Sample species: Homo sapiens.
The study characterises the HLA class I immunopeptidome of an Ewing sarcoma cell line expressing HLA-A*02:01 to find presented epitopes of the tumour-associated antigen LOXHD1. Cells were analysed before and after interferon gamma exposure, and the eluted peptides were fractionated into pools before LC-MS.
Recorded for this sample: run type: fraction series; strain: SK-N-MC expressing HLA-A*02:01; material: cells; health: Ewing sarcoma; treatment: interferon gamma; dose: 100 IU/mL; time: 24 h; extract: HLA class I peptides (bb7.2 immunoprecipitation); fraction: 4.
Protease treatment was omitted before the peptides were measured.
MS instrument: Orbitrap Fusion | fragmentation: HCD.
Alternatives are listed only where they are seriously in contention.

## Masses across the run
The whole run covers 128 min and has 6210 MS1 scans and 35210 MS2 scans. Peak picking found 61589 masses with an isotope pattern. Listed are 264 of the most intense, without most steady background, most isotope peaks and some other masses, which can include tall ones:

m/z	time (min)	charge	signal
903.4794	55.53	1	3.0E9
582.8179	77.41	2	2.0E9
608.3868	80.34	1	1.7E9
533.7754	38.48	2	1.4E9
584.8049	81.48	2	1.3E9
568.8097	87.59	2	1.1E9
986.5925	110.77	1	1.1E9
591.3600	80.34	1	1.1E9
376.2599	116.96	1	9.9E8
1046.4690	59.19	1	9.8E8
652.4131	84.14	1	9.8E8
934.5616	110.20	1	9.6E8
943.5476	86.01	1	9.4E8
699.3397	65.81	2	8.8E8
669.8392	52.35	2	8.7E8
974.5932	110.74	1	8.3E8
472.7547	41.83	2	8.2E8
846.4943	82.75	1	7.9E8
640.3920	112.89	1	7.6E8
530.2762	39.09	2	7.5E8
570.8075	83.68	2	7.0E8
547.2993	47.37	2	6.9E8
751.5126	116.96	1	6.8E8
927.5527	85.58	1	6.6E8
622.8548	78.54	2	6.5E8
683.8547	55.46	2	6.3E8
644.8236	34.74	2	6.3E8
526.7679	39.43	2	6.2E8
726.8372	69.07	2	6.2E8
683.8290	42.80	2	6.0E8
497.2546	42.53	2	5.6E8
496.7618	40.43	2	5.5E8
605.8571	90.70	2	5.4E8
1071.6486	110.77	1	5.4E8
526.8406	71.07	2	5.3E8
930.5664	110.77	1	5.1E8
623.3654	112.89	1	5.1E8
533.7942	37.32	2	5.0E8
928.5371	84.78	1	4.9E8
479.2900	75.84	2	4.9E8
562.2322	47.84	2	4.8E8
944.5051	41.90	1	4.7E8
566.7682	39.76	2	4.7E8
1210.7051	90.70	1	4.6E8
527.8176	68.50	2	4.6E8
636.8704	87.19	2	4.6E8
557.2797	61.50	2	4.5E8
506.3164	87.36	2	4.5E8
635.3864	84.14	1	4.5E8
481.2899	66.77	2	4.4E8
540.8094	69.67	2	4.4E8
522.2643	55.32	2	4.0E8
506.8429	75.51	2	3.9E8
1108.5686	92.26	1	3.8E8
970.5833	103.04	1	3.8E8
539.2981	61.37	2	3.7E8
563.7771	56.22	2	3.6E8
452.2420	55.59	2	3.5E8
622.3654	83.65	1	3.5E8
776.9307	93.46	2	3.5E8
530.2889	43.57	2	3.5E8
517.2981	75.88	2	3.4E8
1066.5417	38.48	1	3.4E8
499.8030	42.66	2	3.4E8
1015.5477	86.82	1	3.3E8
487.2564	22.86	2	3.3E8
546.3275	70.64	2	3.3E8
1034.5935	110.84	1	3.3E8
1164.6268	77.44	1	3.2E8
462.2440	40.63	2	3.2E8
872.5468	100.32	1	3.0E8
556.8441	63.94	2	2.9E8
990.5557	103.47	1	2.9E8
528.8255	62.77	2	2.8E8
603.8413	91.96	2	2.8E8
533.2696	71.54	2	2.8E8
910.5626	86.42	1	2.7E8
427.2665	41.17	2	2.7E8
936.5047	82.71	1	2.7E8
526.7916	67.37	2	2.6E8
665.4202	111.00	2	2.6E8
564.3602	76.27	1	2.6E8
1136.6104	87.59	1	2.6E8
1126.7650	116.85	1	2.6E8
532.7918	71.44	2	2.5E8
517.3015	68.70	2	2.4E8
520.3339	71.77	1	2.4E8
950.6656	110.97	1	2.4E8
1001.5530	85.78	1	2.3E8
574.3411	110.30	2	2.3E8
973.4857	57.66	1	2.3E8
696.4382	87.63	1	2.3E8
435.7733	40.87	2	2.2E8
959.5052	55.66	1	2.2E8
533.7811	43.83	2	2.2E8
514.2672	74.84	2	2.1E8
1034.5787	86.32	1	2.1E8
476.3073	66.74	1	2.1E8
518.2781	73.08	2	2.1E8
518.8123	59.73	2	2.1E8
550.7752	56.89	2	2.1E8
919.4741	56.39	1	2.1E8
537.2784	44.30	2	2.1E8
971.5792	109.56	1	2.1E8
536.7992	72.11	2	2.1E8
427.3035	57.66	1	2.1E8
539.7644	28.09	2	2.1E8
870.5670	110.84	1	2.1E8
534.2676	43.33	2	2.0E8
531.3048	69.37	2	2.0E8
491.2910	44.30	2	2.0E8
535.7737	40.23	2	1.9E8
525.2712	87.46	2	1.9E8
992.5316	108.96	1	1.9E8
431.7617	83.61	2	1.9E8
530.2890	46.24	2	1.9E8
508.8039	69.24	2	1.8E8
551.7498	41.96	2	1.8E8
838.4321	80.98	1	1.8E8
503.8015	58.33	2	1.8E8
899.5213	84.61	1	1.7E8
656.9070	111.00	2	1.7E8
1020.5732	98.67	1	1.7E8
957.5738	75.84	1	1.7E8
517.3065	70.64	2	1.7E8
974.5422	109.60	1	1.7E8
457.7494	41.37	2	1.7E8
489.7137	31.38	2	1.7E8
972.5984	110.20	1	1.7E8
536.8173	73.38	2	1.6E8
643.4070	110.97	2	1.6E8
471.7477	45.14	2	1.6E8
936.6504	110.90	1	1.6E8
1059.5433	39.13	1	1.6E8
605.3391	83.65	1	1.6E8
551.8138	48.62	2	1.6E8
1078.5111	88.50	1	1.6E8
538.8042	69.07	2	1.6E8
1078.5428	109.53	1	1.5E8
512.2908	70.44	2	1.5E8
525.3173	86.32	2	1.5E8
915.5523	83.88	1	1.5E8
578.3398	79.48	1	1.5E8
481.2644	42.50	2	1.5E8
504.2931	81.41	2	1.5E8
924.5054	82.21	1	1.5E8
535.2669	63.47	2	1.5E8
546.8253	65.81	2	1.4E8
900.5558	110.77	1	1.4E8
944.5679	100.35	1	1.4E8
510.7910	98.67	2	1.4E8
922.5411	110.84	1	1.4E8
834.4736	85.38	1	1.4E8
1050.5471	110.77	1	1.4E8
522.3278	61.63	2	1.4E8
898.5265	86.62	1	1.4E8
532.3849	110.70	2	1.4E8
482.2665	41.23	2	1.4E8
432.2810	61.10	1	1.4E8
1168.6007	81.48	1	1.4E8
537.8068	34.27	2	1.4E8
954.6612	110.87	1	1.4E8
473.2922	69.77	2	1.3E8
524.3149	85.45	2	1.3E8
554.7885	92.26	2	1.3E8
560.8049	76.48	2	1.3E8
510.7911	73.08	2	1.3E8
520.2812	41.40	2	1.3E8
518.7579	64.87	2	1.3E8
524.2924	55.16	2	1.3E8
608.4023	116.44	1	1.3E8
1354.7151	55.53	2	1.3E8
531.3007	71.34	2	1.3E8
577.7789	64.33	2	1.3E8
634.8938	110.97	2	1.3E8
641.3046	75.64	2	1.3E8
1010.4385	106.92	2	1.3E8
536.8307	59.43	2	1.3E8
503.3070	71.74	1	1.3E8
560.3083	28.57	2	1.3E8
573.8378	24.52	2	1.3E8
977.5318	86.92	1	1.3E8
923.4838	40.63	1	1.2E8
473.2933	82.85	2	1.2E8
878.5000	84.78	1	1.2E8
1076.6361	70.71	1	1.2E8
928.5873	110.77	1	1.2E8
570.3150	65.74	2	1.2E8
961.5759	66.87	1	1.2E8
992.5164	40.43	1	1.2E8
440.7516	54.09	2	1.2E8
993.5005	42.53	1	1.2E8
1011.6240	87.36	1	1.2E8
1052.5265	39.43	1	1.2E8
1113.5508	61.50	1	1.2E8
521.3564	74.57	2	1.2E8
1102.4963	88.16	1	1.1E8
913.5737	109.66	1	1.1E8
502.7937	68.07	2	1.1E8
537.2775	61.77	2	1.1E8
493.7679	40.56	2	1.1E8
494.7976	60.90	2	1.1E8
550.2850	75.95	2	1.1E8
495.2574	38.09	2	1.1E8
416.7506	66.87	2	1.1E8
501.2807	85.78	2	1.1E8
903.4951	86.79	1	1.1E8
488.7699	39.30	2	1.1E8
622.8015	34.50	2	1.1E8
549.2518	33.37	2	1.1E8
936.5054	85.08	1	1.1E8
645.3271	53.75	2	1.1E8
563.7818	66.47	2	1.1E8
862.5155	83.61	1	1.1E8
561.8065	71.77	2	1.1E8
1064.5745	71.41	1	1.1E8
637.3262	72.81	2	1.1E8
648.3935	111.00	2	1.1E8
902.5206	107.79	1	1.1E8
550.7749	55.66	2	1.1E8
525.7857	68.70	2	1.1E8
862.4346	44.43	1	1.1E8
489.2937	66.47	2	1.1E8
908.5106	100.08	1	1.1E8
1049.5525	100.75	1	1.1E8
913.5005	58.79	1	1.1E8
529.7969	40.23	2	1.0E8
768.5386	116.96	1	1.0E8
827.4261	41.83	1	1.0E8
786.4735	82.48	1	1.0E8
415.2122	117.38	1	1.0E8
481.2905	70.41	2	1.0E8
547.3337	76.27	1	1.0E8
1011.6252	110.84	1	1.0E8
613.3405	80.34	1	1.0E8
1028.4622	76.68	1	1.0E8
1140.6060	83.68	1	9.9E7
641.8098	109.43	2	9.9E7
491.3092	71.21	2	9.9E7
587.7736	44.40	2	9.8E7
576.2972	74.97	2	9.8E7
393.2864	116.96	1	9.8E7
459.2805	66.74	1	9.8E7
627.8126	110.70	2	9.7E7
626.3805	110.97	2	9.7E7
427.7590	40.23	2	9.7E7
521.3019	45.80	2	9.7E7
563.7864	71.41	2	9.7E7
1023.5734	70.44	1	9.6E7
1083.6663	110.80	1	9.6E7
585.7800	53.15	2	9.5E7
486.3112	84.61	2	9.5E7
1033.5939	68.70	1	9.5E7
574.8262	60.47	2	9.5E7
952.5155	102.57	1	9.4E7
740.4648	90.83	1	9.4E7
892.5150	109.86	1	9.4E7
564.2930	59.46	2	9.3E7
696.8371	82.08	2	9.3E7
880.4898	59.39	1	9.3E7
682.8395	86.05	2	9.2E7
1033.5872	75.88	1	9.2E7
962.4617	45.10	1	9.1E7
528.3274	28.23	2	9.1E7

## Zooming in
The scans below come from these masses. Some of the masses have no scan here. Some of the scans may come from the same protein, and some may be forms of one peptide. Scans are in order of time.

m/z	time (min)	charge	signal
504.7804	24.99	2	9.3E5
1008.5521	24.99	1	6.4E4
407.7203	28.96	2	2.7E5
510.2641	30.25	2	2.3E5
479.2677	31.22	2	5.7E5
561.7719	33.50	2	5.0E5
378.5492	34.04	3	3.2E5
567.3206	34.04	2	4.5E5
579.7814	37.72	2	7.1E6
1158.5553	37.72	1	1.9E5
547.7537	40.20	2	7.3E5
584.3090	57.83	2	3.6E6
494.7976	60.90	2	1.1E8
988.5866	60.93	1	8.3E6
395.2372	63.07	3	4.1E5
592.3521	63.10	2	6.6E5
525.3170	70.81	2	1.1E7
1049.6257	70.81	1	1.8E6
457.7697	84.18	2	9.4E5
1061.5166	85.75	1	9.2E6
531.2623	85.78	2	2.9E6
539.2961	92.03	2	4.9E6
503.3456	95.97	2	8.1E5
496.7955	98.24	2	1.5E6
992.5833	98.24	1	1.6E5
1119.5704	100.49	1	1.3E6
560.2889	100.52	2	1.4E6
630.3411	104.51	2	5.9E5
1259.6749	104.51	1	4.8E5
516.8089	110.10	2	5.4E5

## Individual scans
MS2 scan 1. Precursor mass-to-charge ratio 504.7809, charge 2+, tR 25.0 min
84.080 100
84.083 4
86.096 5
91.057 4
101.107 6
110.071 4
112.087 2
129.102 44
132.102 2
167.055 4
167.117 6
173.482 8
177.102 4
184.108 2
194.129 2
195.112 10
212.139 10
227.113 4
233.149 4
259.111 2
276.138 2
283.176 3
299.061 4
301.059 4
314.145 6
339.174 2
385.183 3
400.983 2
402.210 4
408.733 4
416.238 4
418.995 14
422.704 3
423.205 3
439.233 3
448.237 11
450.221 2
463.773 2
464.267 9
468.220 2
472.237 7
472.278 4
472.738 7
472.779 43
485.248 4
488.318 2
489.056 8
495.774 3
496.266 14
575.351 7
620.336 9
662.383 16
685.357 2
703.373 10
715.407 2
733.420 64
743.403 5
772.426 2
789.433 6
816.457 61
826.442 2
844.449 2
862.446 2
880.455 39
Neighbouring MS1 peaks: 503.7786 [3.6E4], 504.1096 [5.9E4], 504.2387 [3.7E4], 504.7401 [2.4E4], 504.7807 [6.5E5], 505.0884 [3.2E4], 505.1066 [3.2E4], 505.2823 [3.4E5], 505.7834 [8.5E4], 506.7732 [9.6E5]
Labelled peaks: y1 = 132.10, y2 = 233.15, y4 = 488.32, y5 = 575.35, y6 = 662.38, y7 = 733.42, y8 = 880.46, b2 = 276.14, b6++ = 339.17, b8++ = 439.23, y7-H2O = 715.41, y8-CH4SO = 816.46, y8-H2O = 862.45, b2-CH4SO = 212.14, b2-NH3 = 259.11, b3-CH4SO = 283.18, a1 = 101.11, precursor-CH4SO++ = 472.78, precursor-H2O++ = 495.77, precursor-NH3++ = 496.27, int(ASSR) = 402.21, imm K-NH3 = 84.08, imm L/I = 86.10, imm R-NH3 = 112.09
Best hit: KM(+15.99)ASSRVTL
P(correct): 99%
From: Ribosome biogenesis protein BMS1 homolog (BMS1, Q14692) (or a close relative)

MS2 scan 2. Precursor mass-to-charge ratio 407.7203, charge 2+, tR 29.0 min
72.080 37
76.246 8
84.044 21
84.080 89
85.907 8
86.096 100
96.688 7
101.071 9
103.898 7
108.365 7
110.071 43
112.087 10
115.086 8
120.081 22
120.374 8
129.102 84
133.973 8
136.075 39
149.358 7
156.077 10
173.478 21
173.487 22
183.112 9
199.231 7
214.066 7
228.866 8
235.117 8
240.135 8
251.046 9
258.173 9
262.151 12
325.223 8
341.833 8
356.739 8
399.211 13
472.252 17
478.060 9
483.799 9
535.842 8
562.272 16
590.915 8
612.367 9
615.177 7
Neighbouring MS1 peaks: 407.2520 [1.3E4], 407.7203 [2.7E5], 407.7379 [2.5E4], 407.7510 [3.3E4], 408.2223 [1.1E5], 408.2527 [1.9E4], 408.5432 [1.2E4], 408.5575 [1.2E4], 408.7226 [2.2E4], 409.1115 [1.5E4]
Labelled peaks: -
Best hit: no reliable match

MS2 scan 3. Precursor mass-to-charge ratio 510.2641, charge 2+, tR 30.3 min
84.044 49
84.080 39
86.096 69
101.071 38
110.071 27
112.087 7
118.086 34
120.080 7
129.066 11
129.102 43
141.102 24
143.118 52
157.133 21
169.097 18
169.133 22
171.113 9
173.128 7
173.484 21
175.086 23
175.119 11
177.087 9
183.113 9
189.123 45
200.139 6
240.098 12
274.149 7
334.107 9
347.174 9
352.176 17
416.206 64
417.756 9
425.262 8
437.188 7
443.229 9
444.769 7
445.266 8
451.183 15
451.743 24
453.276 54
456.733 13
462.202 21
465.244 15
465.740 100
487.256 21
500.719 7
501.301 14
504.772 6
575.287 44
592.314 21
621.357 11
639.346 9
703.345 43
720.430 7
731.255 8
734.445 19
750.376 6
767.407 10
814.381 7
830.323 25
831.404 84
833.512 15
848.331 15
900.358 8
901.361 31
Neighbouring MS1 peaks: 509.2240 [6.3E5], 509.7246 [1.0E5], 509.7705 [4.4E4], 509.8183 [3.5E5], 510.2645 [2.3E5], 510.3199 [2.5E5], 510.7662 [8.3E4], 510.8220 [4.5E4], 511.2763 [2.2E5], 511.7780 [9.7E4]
Labelled peaks: y2 = 189.12, b3 = 347.17, b4 = 462.20, b5 = 575.29, b6 = 703.35, b6++ = 352.18, b7 = 831.40, b7++ = 416.21, b8++ = 465.74, y2-H2O = 171.11, b6-CH4SO = 639.35, b7-CH4SO = 767.41, b7-NH3 = 814.38, b8-H2O++ = 456.73, int(M(+15.99)AD) = 334.11, imm Q-NH3 = 84.04, imm K-NH3 = 84.08, imm L/I = 86.10, imm Q = 101.07
Best hit: KM(+15.99)ADLQQVA
P(correct): 98%
From: Divergent protein kinase domain 1B (DIPK1B, Q5VUD6)

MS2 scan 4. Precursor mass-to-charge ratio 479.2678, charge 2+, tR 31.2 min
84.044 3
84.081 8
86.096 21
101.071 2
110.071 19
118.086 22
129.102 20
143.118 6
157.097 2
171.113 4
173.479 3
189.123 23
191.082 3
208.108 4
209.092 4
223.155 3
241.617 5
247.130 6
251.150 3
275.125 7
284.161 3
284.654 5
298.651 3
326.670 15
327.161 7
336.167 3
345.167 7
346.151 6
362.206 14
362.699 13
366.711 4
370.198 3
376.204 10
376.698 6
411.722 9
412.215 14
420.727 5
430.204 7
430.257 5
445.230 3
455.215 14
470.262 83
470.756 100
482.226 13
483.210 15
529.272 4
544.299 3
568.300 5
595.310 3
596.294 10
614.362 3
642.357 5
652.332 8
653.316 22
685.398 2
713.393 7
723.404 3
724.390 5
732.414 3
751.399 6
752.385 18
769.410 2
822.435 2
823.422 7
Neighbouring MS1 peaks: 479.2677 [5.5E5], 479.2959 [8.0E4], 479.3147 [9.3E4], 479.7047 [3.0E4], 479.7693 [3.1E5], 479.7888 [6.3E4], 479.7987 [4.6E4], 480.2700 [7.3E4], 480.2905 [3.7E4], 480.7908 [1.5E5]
Labelled peaks: y1 = 118.09, y2 = 189.12, y7 = 732.41, y7++ = 366.71, b7 = 769.41, b8++ = 420.73, y2-H2O = 171.11, b2-H2O = 208.11, b2-NH3 = 209.09, b3-H2O = 345.17, b3-NH3 = 346.15, b4-H2O = 482.23, b4-NH3 = 483.21, b4-H2O++ = 241.62, b5-H2O = 595.31, b5-NH3 = 596.29, b5-NH3++ = 298.65, b6-H2O = 652.33, b6-NH3 = 653.32, b6-H2O++ = 326.67, b6-NH3++ = 327.16, b7-H2O = 751.40, b7-NH3 = 752.39, b7-H2O++ = 376.20, b7-NH3++ = 376.70, b8-H2O = 822.44, b8-NH3 = 823.42, b8-H2O++ = 411.72, b8-NH3++ = 412.22, a1 = 101.07, precursor-H2O++ = 470.26, precursor-NH3++ = 470.76, int(GV-CO) = 129.10, int(GV) = 157.10, int(HI-CO) = 223.16, int(HH-CO) = 247.13, int(HI) = 251.15, int(HH) = 275.13, int(HHIG) = 445.23, imm Q-NH3 = 84.04, imm L/I = 86.10, imm H = 110.07
Best hit: QPHHIGVAV
P(correct): 90%
From: Nuclear factor 1 C-type (NFIC, P08651)

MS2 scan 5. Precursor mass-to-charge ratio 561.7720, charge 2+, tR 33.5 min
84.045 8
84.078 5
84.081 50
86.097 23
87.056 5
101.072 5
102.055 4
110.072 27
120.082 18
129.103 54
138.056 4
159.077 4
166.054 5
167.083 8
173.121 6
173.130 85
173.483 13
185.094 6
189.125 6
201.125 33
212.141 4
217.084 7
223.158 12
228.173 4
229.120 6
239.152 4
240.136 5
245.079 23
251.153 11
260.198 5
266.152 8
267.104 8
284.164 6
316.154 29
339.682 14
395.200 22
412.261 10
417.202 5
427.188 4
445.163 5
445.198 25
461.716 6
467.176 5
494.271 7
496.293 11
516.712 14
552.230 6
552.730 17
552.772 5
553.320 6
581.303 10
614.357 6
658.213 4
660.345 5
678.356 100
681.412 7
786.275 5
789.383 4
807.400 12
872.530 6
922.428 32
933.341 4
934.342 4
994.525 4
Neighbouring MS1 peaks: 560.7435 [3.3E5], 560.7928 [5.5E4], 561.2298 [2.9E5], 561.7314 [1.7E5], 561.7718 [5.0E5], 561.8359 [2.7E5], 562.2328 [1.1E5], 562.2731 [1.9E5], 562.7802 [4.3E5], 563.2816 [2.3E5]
Labelled peaks: y1 = 166.05, y2 = 267.10, y3 = 395.20, y4 = 494.27, y5 = 581.30, y6 = 678.36, y6++ = 339.68, y7 = 807.40, y8 = 922.43, y8++ = 461.72, b2 = 201.13, b3 = 316.15, b4 = 445.20, y6-CH4SO = 614.36, y6-H2O = 660.35, y7-H2O = 789.38, b4-H2O = 427.19, a2 = 173.13, a4 = 417.20, precursor-H2O++ = 552.77, int(PS-H2O) = 167.08, int(PS) = 185.09, int(DE-CO) = 217.08, int(VK) = 228.17, int(LD) = 229.12, int(DE) = 245.08, int(PSV-H2O) = 266.15, int(PSV) = 284.16, int(PSVK) = 412.26, imm E-H2O = 84.05, imm K-NH3 = 84.08, imm L/I = 86.10, imm E = 102.06
Best hit: SLDEPSVKTM(+15.99)
P(correct): 99%
From: Solute carrier family 38 member 10 (SLC38A10, Q9HBR0)

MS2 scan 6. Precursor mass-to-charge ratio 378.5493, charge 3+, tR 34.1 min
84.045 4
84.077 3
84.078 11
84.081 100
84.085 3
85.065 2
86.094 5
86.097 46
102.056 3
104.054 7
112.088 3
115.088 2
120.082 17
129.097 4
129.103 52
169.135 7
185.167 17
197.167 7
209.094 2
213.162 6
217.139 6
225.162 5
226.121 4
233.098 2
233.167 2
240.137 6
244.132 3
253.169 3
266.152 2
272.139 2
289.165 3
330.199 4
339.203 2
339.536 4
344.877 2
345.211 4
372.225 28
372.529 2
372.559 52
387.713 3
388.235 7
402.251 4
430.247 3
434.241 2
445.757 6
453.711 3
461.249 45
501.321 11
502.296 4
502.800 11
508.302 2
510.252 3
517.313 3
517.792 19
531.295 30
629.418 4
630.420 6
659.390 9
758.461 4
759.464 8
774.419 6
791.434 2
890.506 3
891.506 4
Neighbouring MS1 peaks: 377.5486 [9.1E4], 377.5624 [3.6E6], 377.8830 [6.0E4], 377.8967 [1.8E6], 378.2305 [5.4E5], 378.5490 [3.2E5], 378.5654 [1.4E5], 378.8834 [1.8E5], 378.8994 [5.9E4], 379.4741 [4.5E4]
Labelled peaks: y4 = 434.24, y5 = 531.30, y5++ = 266.15, y6 = 659.39, y6++ = 330.20, y7 = 774.42, y7++ = 387.71, y8++ = 461.25, y9++ = 517.79, b2 = 213.16, y1-H2O = 102.06, a2 = 185.17, imm K-NH3 = 84.08, imm L/I = 86.10, imm R-NH3 = 112.09, imm F = 120.08
Best hit: VLFDKPTRGT
P(correct): 99%
From: Divergent protein kinase domain 1B (DIPK1B, Q5VUD6) (or a close relative)
Probably co-isolated: KIMEKIRNV (3+), giving y3 = 388.24, y4 = 501.32, y5 = 629.42, y6 = 758.46

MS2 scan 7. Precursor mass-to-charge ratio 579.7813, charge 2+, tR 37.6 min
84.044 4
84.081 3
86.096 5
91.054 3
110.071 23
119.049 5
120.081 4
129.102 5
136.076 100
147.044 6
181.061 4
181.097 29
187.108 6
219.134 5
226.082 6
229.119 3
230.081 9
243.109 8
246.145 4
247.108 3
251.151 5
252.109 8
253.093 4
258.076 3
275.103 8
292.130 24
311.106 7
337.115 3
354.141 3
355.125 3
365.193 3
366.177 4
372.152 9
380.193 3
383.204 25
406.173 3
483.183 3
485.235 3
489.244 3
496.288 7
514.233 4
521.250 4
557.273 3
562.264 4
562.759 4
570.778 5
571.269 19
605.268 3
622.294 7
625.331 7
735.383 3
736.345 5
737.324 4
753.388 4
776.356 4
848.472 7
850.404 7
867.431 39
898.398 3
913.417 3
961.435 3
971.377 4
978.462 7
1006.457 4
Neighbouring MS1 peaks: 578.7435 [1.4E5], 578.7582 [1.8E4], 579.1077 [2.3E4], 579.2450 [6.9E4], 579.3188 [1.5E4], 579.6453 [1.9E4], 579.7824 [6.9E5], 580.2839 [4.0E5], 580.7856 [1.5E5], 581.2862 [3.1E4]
Labelled peaks: y2 = 246.15, y3 = 383.20, y4 = 496.29, y5 = 625.33, y6 = 753.39, y7 = 867.43, b2 = 292.13, b3 = 406.17, b6 = 776.36, b7 = 913.42, b8++ = 514.23, y2-NH3 = 229.12, y3-H2O = 365.19, y3-NH3 = 366.18, y6-H2O = 735.38, y7-NH3 = 850.40, y8-NH3 = 978.46, y8-H2O++ = 489.24, b2-NH3 = 275.10, precursor-H2O++ = 570.78, precursor-NH3++ = 571.27, int(QN) = 243.11, int(IH) = 251.15, int(HN) = 252.11, int(NQE-H2O) = 354.14, int(NQE) = 372.15, int(EIH) = 380.19, int(NQEI) = 485.24, imm E-H2O = 84.04, imm L/I = 86.10, imm H = 110.07, imm Y = 136.08
Best hit: YQNQEIHNL
P(correct): 99%
From: Ribosome biogenesis protein BMS1 homolog (BMS1, Q14692)

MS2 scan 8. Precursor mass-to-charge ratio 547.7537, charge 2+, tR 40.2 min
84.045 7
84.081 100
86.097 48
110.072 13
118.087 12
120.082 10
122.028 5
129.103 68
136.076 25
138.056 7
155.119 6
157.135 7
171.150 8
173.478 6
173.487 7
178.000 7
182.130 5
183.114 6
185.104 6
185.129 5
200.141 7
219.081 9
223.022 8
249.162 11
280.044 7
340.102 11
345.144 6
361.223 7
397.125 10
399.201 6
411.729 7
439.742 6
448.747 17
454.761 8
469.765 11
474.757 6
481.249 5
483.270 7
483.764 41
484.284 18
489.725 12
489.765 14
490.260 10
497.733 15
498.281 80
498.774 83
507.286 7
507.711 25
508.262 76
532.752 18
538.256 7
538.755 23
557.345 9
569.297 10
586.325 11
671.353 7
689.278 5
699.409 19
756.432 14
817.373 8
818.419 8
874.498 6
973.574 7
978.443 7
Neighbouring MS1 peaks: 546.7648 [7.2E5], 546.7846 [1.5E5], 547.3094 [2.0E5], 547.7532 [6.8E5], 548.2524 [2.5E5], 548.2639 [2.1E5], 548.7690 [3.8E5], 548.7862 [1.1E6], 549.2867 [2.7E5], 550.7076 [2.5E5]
Labelled peaks: -
Best hit: no peptide assigned

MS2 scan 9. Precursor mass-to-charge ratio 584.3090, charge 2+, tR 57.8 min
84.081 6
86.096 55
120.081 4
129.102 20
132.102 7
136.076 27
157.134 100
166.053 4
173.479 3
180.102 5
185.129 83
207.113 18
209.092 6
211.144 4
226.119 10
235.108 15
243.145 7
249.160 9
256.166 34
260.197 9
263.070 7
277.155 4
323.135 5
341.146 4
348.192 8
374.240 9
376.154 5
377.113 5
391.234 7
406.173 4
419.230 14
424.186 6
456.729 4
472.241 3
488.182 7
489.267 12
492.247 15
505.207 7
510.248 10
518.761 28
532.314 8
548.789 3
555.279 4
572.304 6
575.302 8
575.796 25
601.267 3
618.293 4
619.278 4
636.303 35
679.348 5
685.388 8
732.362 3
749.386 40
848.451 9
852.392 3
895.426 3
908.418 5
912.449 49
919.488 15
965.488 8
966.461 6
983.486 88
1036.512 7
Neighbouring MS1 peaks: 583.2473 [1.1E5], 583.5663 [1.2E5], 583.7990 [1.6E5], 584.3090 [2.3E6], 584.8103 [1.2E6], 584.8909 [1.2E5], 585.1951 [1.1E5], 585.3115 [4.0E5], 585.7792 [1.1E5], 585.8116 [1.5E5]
Labelled peaks: y1 = 132.10, y2 = 260.20, y3 = 374.24, y4 = 489.27, y5 = 636.30, y6 = 749.39, y7 = 912.45, y7++ = 456.73, y8 = 983.49, y8++ = 492.25, y9++ = 548.79, b2 = 185.13, b3 = 256.17, b4 = 419.23, b5 = 532.31, b6 = 679.35, b8 = 908.42, b9 = 1036.51, b9++ = 518.76, y4-NH3 = 472.24, y5-CH4SO = 572.30, y5-H2O = 618.29, y5-NH3 = 619.28, y6-CH4SO = 685.39, y6-NH3 = 732.36, y7-CH4SO = 848.45, y7-NH3 = 895.43, y8-CH4SO = 919.49, y8-NH3 = 966.46, b9-NH3++ = 510.25, a2 = 157.13, a4 = 391.23, precursor-H2O++ = 575.30, precursor-NH3++ = 575.80, int(AY-CO) = 207.11, int(AY) = 235.11, int(NK) = 243.15, int(YI-CO) = 249.16, int(M(+15.99)D) = 263.07, int(YI) = 277.16, int(LAY) = 348.19, int(IM(+15.99)D) = 376.15, int(M(+15.99)DN) = 377.11, int(M(+15.99)DNK) = 505.21, imm K-NH3 = 84.08, imm L/I = 86.10, imm Y = 136.08
Best hit: ALAYIM(+15.99)DNKL
P(correct): 99%
From: Helicase-like transcription factor (HLTF, Q14527)

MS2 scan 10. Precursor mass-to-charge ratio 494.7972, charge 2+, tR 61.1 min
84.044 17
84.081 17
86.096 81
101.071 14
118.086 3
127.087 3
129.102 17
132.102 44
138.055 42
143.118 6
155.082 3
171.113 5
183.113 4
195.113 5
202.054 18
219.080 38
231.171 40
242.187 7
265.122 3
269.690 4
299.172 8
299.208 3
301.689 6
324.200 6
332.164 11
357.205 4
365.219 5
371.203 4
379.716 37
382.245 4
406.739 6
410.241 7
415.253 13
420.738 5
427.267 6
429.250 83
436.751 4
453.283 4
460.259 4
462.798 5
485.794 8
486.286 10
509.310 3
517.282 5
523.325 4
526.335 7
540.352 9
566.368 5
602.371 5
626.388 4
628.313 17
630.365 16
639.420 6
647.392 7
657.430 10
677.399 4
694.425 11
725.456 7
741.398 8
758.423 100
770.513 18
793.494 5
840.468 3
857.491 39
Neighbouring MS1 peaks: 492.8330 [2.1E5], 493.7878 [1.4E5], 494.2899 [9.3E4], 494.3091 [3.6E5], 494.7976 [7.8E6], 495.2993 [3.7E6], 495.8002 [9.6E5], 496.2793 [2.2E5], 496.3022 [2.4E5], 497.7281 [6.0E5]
Labelled peaks: y1 = 132.10, y2 = 231.17, y6 = 657.43, y7 = 770.51, b2 = 219.08, b3 = 332.16, b4 = 460.26, b5 = 517.28, b6 = 630.37, b7 = 758.42, b7++ = 379.72, b8 = 857.49, b8++ = 429.25, b2-CH4SO = 155.08, b5-CH4SO = 453.28, b6-CH4SO = 566.37, b7-CH4SO = 694.43, b7-NH3 = 741.40, b7-NH3++ = 371.20, b8-CH4SO = 793.49, b8-NH3 = 840.47, b8-NH3++ = 420.74, a6 = 602.37, precursor-CH4SO++ = 462.80, precursor-H2O++ = 485.79, precursor-NH3++ = 486.29, int(GL-CO) = 143.12, int(GL) = 171.11, int(IK) = 242.19, int(GLQ) = 299.17, int(IKG) = 299.21, int(KGLQ) = 427.27, imm Q-NH3 = 84.04, imm K-NH3 = 84.08, imm L/I = 86.10, imm Q = 101.07
Best hit: AM(+15.99)IKGLQVL
P(correct): 99%
From: Cytoplasmic FMR1-interacting protein 1 (CYFIP1, Q7L576) (or a close relative)

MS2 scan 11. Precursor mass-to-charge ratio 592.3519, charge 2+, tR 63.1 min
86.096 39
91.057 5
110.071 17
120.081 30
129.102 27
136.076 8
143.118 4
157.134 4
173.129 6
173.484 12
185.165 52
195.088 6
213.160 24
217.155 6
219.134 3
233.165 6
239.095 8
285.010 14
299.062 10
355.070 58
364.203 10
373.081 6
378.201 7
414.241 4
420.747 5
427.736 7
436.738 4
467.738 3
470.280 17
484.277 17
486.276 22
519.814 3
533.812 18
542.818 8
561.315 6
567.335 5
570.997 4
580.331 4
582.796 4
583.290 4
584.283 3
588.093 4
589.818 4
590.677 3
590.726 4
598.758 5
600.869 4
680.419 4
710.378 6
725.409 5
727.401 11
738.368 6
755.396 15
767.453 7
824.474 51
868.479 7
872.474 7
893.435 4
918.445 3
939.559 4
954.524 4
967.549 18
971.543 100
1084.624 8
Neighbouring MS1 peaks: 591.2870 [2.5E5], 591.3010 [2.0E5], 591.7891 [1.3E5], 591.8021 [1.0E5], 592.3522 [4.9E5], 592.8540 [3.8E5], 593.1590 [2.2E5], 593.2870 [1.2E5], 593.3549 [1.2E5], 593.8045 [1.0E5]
Labelled peaks: y2 = 217.16, y5 = 567.34, y6 = 680.42, y7 = 767.45, y8 = 824.47, y9 = 971.54, y9++ = 486.28, y10 = 1084.62, y10++ = 542.82, b2 = 213.16, b9 = 967.55, b9++ = 484.28, b10++ = 533.81, y9-NH3 = 954.52, a2 = 185.17, a9 = 939.56, int(GH) = 195.09, imm L/I = 86.10, imm H = 110.07, imm F = 120.08
Best hit: VLFGSLRGHVV
P(correct): 99%
From: Helicase-like transcription factor (HLTF, Q14527)

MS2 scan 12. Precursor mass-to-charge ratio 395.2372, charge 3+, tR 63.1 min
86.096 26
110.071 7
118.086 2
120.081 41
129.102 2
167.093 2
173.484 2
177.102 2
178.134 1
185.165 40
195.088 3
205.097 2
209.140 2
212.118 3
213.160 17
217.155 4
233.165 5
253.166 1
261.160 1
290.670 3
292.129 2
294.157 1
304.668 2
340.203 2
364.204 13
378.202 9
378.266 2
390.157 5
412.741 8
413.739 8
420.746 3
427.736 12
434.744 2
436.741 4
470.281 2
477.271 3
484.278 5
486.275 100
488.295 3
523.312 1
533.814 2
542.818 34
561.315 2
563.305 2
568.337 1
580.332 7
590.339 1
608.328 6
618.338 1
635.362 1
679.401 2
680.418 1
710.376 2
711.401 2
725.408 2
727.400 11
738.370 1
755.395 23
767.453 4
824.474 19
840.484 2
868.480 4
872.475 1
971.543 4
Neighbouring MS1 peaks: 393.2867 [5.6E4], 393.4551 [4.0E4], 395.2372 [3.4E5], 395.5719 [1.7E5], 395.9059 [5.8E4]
The same neutral mass as scan 11, in a different charge state and at about the same time. Recurring here: scan 11's b10++, y2, y6, y7, y8, y9, y9++ and y10++.
Labelled peaks: y1 = 118.09, y2 = 217.16, y6 = 680.42, y7 = 767.45, y8 = 824.47, y8++ = 412.74, y9 = 971.54, y9++ = 486.28, y10++ = 542.82, b2 = 213.16, b9++ = 484.28, b10++ = 533.81, y9-H2O++ = 477.27, a2 = 185.17, int(GH-CO) = 167.09, int(FG-CO) = 177.10, int(GH) = 195.09, int(FG) = 205.10, int(LF-CO) = 233.17, int(LF) = 261.16, int(FGS) = 292.13, int(GHV) = 294.16, imm L/I = 86.10, imm H = 110.07, imm F = 120.08
Best hit: VLFGSLRGHVV
P(correct): 99%
From: Helicase-like transcription factor (HLTF, Q14527)

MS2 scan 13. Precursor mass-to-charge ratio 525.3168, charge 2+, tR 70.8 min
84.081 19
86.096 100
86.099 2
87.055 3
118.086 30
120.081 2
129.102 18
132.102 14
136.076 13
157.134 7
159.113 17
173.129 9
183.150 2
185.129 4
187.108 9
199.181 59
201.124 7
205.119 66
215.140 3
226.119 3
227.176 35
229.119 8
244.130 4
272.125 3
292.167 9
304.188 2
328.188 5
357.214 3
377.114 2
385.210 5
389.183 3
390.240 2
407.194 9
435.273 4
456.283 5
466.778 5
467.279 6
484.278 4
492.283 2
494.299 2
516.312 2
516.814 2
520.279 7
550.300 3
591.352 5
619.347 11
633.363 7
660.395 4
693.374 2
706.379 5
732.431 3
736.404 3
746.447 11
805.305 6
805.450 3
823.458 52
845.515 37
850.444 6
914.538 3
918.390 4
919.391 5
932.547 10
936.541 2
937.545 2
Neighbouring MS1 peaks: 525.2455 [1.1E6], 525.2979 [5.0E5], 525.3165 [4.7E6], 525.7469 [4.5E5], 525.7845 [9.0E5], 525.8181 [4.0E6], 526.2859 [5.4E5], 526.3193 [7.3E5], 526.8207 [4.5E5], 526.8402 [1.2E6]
Labelled peaks: y1 = 118.09, y2 = 205.12, y3 = 304.19, y6 = 660.40, y7 = 823.46, y8 = 936.54, b2 = 227.18, b3 = 390.24, b5 = 633.36, b6 = 746.45, b7 = 845.52, b8 = 932.55, b8++ = 466.78, y2-H2O = 187.11, y7-H2O = 805.45, b8-H2O = 914.54, a2 = 199.18, precursor-H2O++ = 516.31, int(DL-CO) = 201.12, int(DL) = 229.12, int(KD) = 244.13, int(YK) = 292.17, int(DLV) = 328.19, int(KDL) = 357.21, int(YKD) = 407.19, int(KDLV) = 456.28, int(IYKD) = 520.28, imm K-NH3 = 84.08, imm L/I = 86.10, imm Y = 136.08, b8++ M+1 = 467.28, precursor-H2O++ M+1 = 516.81, y8 M+1 = 937.55
Best hit: LIYKDLVSV
P(correct): 99%
From: Cilia- and flagella-associated protein 300 (CFAP300, Q9BRQ4)

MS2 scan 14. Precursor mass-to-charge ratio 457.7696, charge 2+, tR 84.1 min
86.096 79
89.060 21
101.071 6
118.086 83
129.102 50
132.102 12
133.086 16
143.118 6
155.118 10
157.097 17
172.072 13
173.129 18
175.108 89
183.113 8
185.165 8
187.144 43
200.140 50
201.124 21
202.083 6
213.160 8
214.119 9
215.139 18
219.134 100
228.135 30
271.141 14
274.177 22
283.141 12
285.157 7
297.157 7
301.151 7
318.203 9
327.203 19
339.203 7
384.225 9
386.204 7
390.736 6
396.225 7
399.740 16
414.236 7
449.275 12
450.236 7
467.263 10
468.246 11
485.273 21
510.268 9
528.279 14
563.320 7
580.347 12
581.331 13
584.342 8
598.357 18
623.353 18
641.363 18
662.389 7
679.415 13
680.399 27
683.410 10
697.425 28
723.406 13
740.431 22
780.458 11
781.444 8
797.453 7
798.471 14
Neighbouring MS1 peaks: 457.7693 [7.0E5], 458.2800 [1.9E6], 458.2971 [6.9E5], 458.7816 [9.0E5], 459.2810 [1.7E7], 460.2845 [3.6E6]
Labelled peaks: y1 = 118.09, y2 = 175.11, y3 = 274.18, b2 = 228.14, b3 = 327.20, b5 = 528.28, b6 = 641.36, b7 = 740.43, b8 = 797.45, y2-H2O = 157.10, b5-H2O = 510.27, b6-H2O = 623.35, b7-NH3 = 723.41, a2 = 200.14, int(VNS-H2O) = 283.14, int(VNS) = 301.15, int(IVNS) = 414.24, imm L/I = 86.10
Best hit: NIVNSIVGV
P(correct): 98%
From: Solute carrier family 38 member 10 (SLC38A10, Q9HBR0)
Probably co-isolated: TLGNVLVTV (2+), giving b2 = 215.14, y2 = 219.13, y3 = 318.20, b4 = 386.20, b5 = 485.27, b6 = 598.36, b7 = 697.43, b8 = 798.47

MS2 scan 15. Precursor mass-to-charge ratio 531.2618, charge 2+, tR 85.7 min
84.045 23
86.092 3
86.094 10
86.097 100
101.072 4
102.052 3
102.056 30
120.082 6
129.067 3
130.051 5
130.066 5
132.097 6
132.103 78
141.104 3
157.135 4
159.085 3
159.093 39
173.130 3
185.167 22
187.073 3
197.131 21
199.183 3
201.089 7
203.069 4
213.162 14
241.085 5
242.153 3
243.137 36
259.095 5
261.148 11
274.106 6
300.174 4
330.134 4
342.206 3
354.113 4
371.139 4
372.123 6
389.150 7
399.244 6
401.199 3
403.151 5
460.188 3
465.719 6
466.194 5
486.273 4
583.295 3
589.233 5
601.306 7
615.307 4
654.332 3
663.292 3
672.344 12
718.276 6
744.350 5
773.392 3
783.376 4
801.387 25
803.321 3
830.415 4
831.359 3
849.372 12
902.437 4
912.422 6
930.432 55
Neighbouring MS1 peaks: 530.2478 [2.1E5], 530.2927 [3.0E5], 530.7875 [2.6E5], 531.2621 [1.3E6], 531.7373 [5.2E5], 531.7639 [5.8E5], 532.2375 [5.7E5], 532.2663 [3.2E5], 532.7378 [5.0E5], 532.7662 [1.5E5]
Labelled peaks: y1 = 132.10, y2 = 261.15, y6 = 663.29, y7 = 849.37, b2 = 213.16, b3 = 399.24, b4 = 486.27, b5 = 601.31, b6 = 672.34, b7 = 801.39, b8 = 930.43, y2-H2O = 243.14, y7-H2O = 831.36, b5-H2O = 583.30, b6-H2O = 654.33, b7-H2O = 783.38, b8-H2O = 912.42, a2 = 185.17, a7 = 773.39, a8 = 902.44, int(DA) = 187.07, int(AE) = 201.09, int(SD) = 203.07, int(EE-H2O) = 241.09, int(EE) = 259.10, int(SDA) = 274.11, int(LW) = 300.17, int(AEE) = 330.13, int(WSD-H2O) = 371.14, int(WSD) = 389.15, int(SDAE) = 403.15, int(WSDA) = 460.19, imm E-H2O = 84.05, imm L/I = 86.10, imm E = 102.06, imm W = 159.09
Best hit: VLWSDAEEI
P(correct): 99%
From: Ribosome biogenesis protein WDR12 (WDR12, Q9GZL7)

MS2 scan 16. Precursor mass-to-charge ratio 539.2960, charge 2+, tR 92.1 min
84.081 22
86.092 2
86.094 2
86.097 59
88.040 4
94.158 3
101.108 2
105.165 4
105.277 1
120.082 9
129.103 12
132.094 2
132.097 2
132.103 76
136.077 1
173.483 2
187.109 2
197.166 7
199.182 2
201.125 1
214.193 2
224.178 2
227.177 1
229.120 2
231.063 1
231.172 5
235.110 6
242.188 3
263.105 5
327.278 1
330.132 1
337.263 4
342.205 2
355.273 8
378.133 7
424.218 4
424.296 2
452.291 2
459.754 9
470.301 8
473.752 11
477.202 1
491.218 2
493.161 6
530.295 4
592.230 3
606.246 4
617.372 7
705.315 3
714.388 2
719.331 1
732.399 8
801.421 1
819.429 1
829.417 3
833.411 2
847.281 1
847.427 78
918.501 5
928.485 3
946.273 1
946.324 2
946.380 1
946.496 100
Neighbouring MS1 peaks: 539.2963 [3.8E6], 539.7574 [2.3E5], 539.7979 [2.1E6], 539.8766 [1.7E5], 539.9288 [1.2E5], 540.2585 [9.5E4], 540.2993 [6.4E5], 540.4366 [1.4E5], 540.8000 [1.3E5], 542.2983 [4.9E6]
Labelled peaks: y1 = 132.10, y2 = 231.17, b2 = 242.19, b3 = 355.27, b4 = 470.30, b5 = 617.37, b6 = 732.40, b7 = 847.43, b7++ = 424.22, b8 = 946.50, b8++ = 473.75, y6-H2O = 705.32, b2-H2O = 224.18, b3-H2O = 337.26, b4-H2O = 452.29, b6-H2O = 714.39, b7-H2O = 829.42, b8-H2O = 928.49, a1 = 101.11, a2 = 214.19, a3 = 327.28, a7 = 819.43, a8 = 918.50, precursor-H2O++ = 530.30, int(LL-CO) = 199.18, int(LD-CO) = 201.13, int(LL) = 227.18, int(LD) = 229.12, int(DD) = 231.06, int(DF-CO) = 235.11, int(DF) = 263.11, int(DDV) = 330.13, int(LLD) = 342.21, int(DFD) = 378.13, int(FDDV) = 477.20, int(LDFD) = 491.22, int(DFDD) = 493.16, imm K-NH3 = 84.08, imm L/I = 86.10, imm D = 88.04, imm F = 120.08
Best hit: KLLDFDDVL
P(correct): 99%
From: NMDA receptor synaptonuclear signaling and neuronal migration factor (NSMF, Q6X4W1)

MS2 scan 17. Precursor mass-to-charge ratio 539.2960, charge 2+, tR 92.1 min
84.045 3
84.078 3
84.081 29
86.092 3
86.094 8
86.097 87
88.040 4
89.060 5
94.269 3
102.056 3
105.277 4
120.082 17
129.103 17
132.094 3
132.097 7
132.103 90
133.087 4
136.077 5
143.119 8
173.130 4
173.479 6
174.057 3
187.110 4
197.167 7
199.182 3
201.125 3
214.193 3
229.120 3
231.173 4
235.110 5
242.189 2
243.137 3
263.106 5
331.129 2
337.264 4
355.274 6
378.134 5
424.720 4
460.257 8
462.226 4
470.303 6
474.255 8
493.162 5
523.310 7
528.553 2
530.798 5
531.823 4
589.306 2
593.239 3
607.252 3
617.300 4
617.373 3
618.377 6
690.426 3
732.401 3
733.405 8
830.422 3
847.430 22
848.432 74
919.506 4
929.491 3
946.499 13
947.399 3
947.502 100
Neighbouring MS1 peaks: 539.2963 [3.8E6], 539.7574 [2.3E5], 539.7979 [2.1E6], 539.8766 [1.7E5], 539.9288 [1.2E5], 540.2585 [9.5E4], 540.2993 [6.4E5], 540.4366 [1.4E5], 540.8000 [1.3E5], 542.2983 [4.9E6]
Same precursor as scan 16 and at about the same time. Shared peaks include scan 16's b3, b4, b5, b6, b7, b8, y1 and y2.
Labelled peaks: y1 = 132.10, y2 = 231.17, b2 = 242.19, b3 = 355.27, b4 = 470.30, b5 = 617.37, b6 = 732.40, b7 = 847.43, b8 = 946.50, b3-H2O = 337.26, a2 = 214.19, int(DFD) = 378.13, int(DFDD) = 493.16, imm K-NH3 = 84.08, imm L/I = 86.10, imm D = 88.04, imm F = 120.08
Best hit: KLLDFDDVL
P(correct): 99%
From: NMDA receptor synaptonuclear signaling and neuronal migration factor (NSMF, Q6X4W1)

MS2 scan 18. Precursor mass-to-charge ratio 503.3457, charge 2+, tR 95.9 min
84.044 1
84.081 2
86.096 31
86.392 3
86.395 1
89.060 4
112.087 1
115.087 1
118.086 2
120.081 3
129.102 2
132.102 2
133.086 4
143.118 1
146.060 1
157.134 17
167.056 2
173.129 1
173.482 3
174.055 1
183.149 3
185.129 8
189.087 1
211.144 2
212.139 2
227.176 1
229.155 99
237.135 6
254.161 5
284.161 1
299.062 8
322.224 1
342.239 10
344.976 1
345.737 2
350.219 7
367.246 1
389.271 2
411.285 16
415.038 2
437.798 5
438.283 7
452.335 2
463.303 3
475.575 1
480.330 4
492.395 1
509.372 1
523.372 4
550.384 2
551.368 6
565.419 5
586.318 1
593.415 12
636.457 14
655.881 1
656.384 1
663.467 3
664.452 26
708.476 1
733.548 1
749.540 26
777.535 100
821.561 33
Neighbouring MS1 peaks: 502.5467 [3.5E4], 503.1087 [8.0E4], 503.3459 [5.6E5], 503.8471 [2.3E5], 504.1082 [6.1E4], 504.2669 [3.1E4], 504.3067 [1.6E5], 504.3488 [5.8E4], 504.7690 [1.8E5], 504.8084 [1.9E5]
Labelled peaks: y1 = 132.10, y2 = 229.16, y3 = 342.24, y7 = 821.56, y7++ = 411.29, b2 = 185.13, b4 = 438.28, b5 = 551.37, b6 = 664.45, b7 = 777.54, b7++ = 389.27, b8++ = 437.80, y2-H2O = 211.14, a2 = 157.13, a5 = 523.37, a6 = 636.46, a7 = 749.54, int(LL) = 227.18, int(PR) = 254.16, int(LPR) = 367.25, int(LPRL) = 480.33, int(PRLLL) = 593.42, imm L/I = 86.10, imm R-NH3 = 112.09
Best hit: ALPRLLLPL
P(correct): 95%
From: Frizzled-2 (FZD2, Q14332)

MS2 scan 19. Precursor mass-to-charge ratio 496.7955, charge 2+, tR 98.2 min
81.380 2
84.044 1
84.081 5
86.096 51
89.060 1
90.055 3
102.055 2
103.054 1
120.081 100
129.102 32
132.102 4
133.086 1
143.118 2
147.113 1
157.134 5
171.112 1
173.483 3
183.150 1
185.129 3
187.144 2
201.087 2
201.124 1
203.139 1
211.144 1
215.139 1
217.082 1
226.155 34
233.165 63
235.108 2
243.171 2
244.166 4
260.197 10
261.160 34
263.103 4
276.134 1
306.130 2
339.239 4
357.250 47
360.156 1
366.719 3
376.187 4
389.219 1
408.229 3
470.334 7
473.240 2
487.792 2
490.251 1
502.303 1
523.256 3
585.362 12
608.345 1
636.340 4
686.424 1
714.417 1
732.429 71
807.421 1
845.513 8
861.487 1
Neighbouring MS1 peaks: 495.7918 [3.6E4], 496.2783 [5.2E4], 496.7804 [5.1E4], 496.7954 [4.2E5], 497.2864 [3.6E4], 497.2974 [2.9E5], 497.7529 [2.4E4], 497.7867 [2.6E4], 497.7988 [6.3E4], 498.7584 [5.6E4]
Labelled peaks: y1 = 132.10, y2 = 260.20, y3 = 357.25, y4 = 470.33, y5 = 585.36, y6 = 732.43, y6++ = 366.72, y7 = 845.51, b2 = 261.16, b3 = 408.23, b4 = 523.26, b5 = 636.34, b7 = 861.49, y2-NH3 = 243.17, y3-H2O = 339.24, y6-H2O = 714.42, a2 = 233.17, a5 = 608.35, precursor-H2O++ = 487.79, int(IP-CO) = 183.15, int(IP) = 211.14, int(PK) = 226.16, int(FD-CO) = 235.11, int(FD) = 263.10, int(LFD) = 376.19, int(FDIP) = 473.24, imm K-NH3 = 84.08, imm L/I = 86.10, imm F = 120.08
Best hit: FLFDIPKI
P(correct): 99%
From: Activating signal cointegrator 1 complex subunit 2 (ASCC2, Q9H1I8)

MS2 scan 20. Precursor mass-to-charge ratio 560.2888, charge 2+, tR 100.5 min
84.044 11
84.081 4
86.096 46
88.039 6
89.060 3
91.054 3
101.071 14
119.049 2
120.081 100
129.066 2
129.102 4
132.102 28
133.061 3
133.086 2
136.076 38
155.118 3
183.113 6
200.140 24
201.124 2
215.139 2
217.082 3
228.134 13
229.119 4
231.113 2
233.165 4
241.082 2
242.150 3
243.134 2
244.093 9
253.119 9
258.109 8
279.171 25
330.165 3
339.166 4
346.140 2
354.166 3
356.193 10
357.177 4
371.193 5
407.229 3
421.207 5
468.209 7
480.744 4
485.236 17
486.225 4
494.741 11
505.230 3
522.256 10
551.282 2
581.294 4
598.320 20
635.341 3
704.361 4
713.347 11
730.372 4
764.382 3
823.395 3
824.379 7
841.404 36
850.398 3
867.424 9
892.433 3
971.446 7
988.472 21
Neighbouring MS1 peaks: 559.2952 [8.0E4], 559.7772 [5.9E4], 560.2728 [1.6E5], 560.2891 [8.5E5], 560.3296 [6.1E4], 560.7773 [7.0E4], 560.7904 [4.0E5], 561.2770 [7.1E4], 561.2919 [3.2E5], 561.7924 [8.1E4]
Labelled peaks: y1 = 132.10, y2 = 279.17, y3 = 407.23, y4 = 522.26, y5 = 635.34, y6 = 764.38, y7 = 892.43, b2 = 228.13, b3 = 356.19, b4 = 485.24, b5 = 598.32, b6 = 713.35, b7 = 841.40, b8 = 988.47, y4-NH3 = 505.23, b3-NH3 = 339.17, b4-NH3 = 468.21, b5-NH3 = 581.29, b7-H2O = 823.40, b7-NH3 = 824.38, b8-NH3 = 971.45, a2 = 200.14, precursor-H2O++ = 551.28, int(LD-CO) = 201.12, int(EL-CO) = 215.14, int(LD) = 229.12, int(LQ) = 242.15, int(EL) = 243.13, int(DQ) = 244.09, int(QE) = 258.11, int(LDQ) = 357.18, int(LQE) = 371.19, imm E-H2O = 84.04, imm L/I = 86.10, imm D = 88.04, imm Q = 101.07, imm F = 120.08
Best hit: NLQELDQFL
P(correct): 99%
From: Protein AAR2 homolog (AAR2, Q9Y312)

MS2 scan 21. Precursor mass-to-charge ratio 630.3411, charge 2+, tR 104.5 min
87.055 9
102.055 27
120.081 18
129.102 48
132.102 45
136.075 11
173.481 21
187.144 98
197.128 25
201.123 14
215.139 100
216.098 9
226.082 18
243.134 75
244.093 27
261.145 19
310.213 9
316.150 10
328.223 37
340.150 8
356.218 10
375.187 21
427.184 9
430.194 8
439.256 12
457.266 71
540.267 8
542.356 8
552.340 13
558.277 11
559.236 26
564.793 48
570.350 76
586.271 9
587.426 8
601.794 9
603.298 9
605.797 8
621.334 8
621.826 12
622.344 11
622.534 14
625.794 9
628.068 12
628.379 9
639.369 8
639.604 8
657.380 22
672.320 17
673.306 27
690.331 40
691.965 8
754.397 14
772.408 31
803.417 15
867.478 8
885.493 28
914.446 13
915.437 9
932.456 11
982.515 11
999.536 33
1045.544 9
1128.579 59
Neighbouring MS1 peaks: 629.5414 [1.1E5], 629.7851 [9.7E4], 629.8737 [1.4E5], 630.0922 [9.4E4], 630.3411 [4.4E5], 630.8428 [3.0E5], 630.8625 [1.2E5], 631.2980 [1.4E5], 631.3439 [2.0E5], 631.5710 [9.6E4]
Labelled peaks: y1 = 132.10, y2 = 261.15, y3 = 375.19, y5 = 603.30, y6 = 690.33, y7 = 803.42, y8 = 932.46, y9 = 1045.54, b2 = 215.14, b3 = 328.22, b4 = 457.27, b5 = 570.35, b6 = 657.38, b7 = 772.41, b8 = 885.49, b9 = 999.54, b10 = 1128.58, y2-H2O = 243.13, y5-NH3 = 586.27, y6-H2O = 672.32, y6-NH3 = 673.31, y8-H2O = 914.45, y8-NH3 = 915.44, b2-H2O = 197.13, b3-H2O = 310.21, b4-H2O = 439.26, b5-H2O = 552.34, b6-H2O = 639.37, b7-H2O = 754.40, b8-H2O = 867.48, b9-NH3 = 982.52, a2 = 187.14, a5 = 542.36, precursor-H2O++ = 621.33, precursor-NH3++ = 621.83, int(IS) = 201.12, int(NE-CO) = 216.10, int(NE-H2O) = 226.08, int(NE) = 244.09, int(ISD) = 316.15, int(LLE) = 356.22, int(SDLN) = 430.19, imm N = 87.06, imm E = 102.06
Best hit: TLLEISDLNEL
P(correct): 99%
From: Large ribosomal subunit protein bL12m (MRPL12, P52815)

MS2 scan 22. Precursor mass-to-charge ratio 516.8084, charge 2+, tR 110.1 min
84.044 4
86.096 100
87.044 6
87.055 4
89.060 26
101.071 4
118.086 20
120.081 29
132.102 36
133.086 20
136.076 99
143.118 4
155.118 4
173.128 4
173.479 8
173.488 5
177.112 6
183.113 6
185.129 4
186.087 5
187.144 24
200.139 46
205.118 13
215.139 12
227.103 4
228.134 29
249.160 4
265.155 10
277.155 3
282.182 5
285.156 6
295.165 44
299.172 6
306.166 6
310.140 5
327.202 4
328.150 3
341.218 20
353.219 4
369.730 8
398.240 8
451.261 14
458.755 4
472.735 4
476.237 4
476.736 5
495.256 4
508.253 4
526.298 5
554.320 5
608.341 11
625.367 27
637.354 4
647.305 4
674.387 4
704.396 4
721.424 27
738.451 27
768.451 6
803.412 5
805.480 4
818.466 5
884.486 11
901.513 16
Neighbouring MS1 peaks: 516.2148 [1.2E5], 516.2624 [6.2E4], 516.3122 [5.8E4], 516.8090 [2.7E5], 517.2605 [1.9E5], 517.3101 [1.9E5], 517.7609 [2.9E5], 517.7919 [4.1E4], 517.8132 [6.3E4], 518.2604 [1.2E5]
Labelled peaks: y1 = 132.10, y2 = 295.17, y7 = 805.48, b2 = 228.13, b3 = 341.22, b5 = 526.30, b6 = 625.37, b7 = 738.45, b8 = 901.51, y2-H2O = 277.16, b6-NH3 = 608.34, b7-NH3 = 721.42, b8-NH3 = 884.49, a1 = 87.06, a2 = 200.14, int(IA) = 185.13, int(AN) = 186.09, int(ANV) = 285.16, int(IAN) = 299.17, int(NVL) = 327.20, int(IANV) = 398.24, imm L/I = 86.10, imm Y = 136.08
Best hit: NLIANVLYL
P(correct): 99%
From: Lysosomal protective protein (CTSA, P10619)

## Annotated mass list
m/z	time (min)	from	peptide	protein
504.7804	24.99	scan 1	KM(+15.99)ASSRVTL	BMS1 (or a close relative)
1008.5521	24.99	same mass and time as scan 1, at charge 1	KM(+15.99)ASSRVTL	BMS1 (or a close relative)
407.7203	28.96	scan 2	unknown	-
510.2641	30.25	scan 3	KM(+15.99)ADLQQVA	DIPK1B
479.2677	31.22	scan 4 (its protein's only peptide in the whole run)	QPHHIGVAV	NFIC (rests on one peptide)
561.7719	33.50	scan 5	SLDEPSVKTM(+15.99)	SLC38A10
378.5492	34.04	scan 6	VLFDKPTRGT	DIPK1B (or a close relative)
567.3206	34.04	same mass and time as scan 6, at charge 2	VLFDKPTRGT	DIPK1B (or a close relative)
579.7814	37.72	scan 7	YQNQEIHNL	BMS1
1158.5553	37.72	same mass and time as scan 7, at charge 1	YQNQEIHNL	BMS1
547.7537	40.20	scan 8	unknown	-
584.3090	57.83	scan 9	ALAYIM(+15.99)DNKL	HLTF
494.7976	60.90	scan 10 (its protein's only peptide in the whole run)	AM(+15.99)IKGLQVL	CYFIP1 (or a close relative) (rests on one peptide)
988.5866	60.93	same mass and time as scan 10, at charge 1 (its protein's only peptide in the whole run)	AM(+15.99)IKGLQVL	CYFIP1 (or a close relative) (rests on one peptide)
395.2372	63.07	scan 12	VLFGSLRGHVV	HLTF
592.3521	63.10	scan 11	VLFGSLRGHVV	HLTF
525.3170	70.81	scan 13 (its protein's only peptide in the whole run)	LIYKDLVSV	CFAP300 (rests on one peptide)
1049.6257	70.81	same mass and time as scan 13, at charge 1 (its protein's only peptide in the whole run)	LIYKDLVSV	CFAP300 (rests on one peptide)
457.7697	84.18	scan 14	NIVNSIVGV	SLC38A10
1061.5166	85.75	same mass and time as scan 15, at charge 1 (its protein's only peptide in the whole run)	VLWSDAEEI	WDR12 (rests on one peptide)
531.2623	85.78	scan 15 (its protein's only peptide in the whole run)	VLWSDAEEI	WDR12 (rests on one peptide)
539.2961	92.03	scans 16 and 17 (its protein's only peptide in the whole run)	KLLDFDDVL	NSMF (rests on one peptide)
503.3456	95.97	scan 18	ALPRLLLPL	FZD2
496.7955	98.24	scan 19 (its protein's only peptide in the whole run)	FLFDIPKI	ASCC2 (rests on one peptide)
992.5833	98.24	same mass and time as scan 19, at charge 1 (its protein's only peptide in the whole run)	FLFDIPKI	ASCC2 (rests on one peptide)
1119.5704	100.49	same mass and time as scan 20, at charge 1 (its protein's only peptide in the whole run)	NLQELDQFL	AAR2 (rests on one peptide)
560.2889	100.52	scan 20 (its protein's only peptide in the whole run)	NLQELDQFL	AAR2 (rests on one peptide)
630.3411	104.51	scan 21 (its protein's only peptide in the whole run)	TLLEISDLNEL	MRPL12 (rests on one peptide)
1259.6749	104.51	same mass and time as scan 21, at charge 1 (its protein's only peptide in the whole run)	TLLEISDLNEL	MRPL12 (rests on one peptide)
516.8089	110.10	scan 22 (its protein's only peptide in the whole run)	NLIANVLYL	CTSA (rests on one peptide)

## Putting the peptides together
- Scans 1 and 7: 2 peptides of Ribosome biogenesis protein BMS1 homolog (BMS1, Q14692). These scans cover residues 227-235 and 386-394 of its 1282 residues. 1 of the peptides could also come from a close relative.
- Scans 3 and 6: 2 peptides of Divergent protein kinase domain 1B (DIPK1B, Q5VUD6). These scans cover residues 138-147 and 312-320 of its 431 residues. 1 of the peptides could also come from a close relative.
- Scans 5 and 14: 2 peptides of Solute carrier family 38 member 10 (SLC38A10, Q9HBR0). These scans cover residues 14-22 and 217-226 of its 1119 residues.
- Scans 9, 11 and 12: 2 peptides of Helicase-like transcription factor (HLTF, Q14527). These scans cover residues 58-68 and 118-127 of its 1009 residues.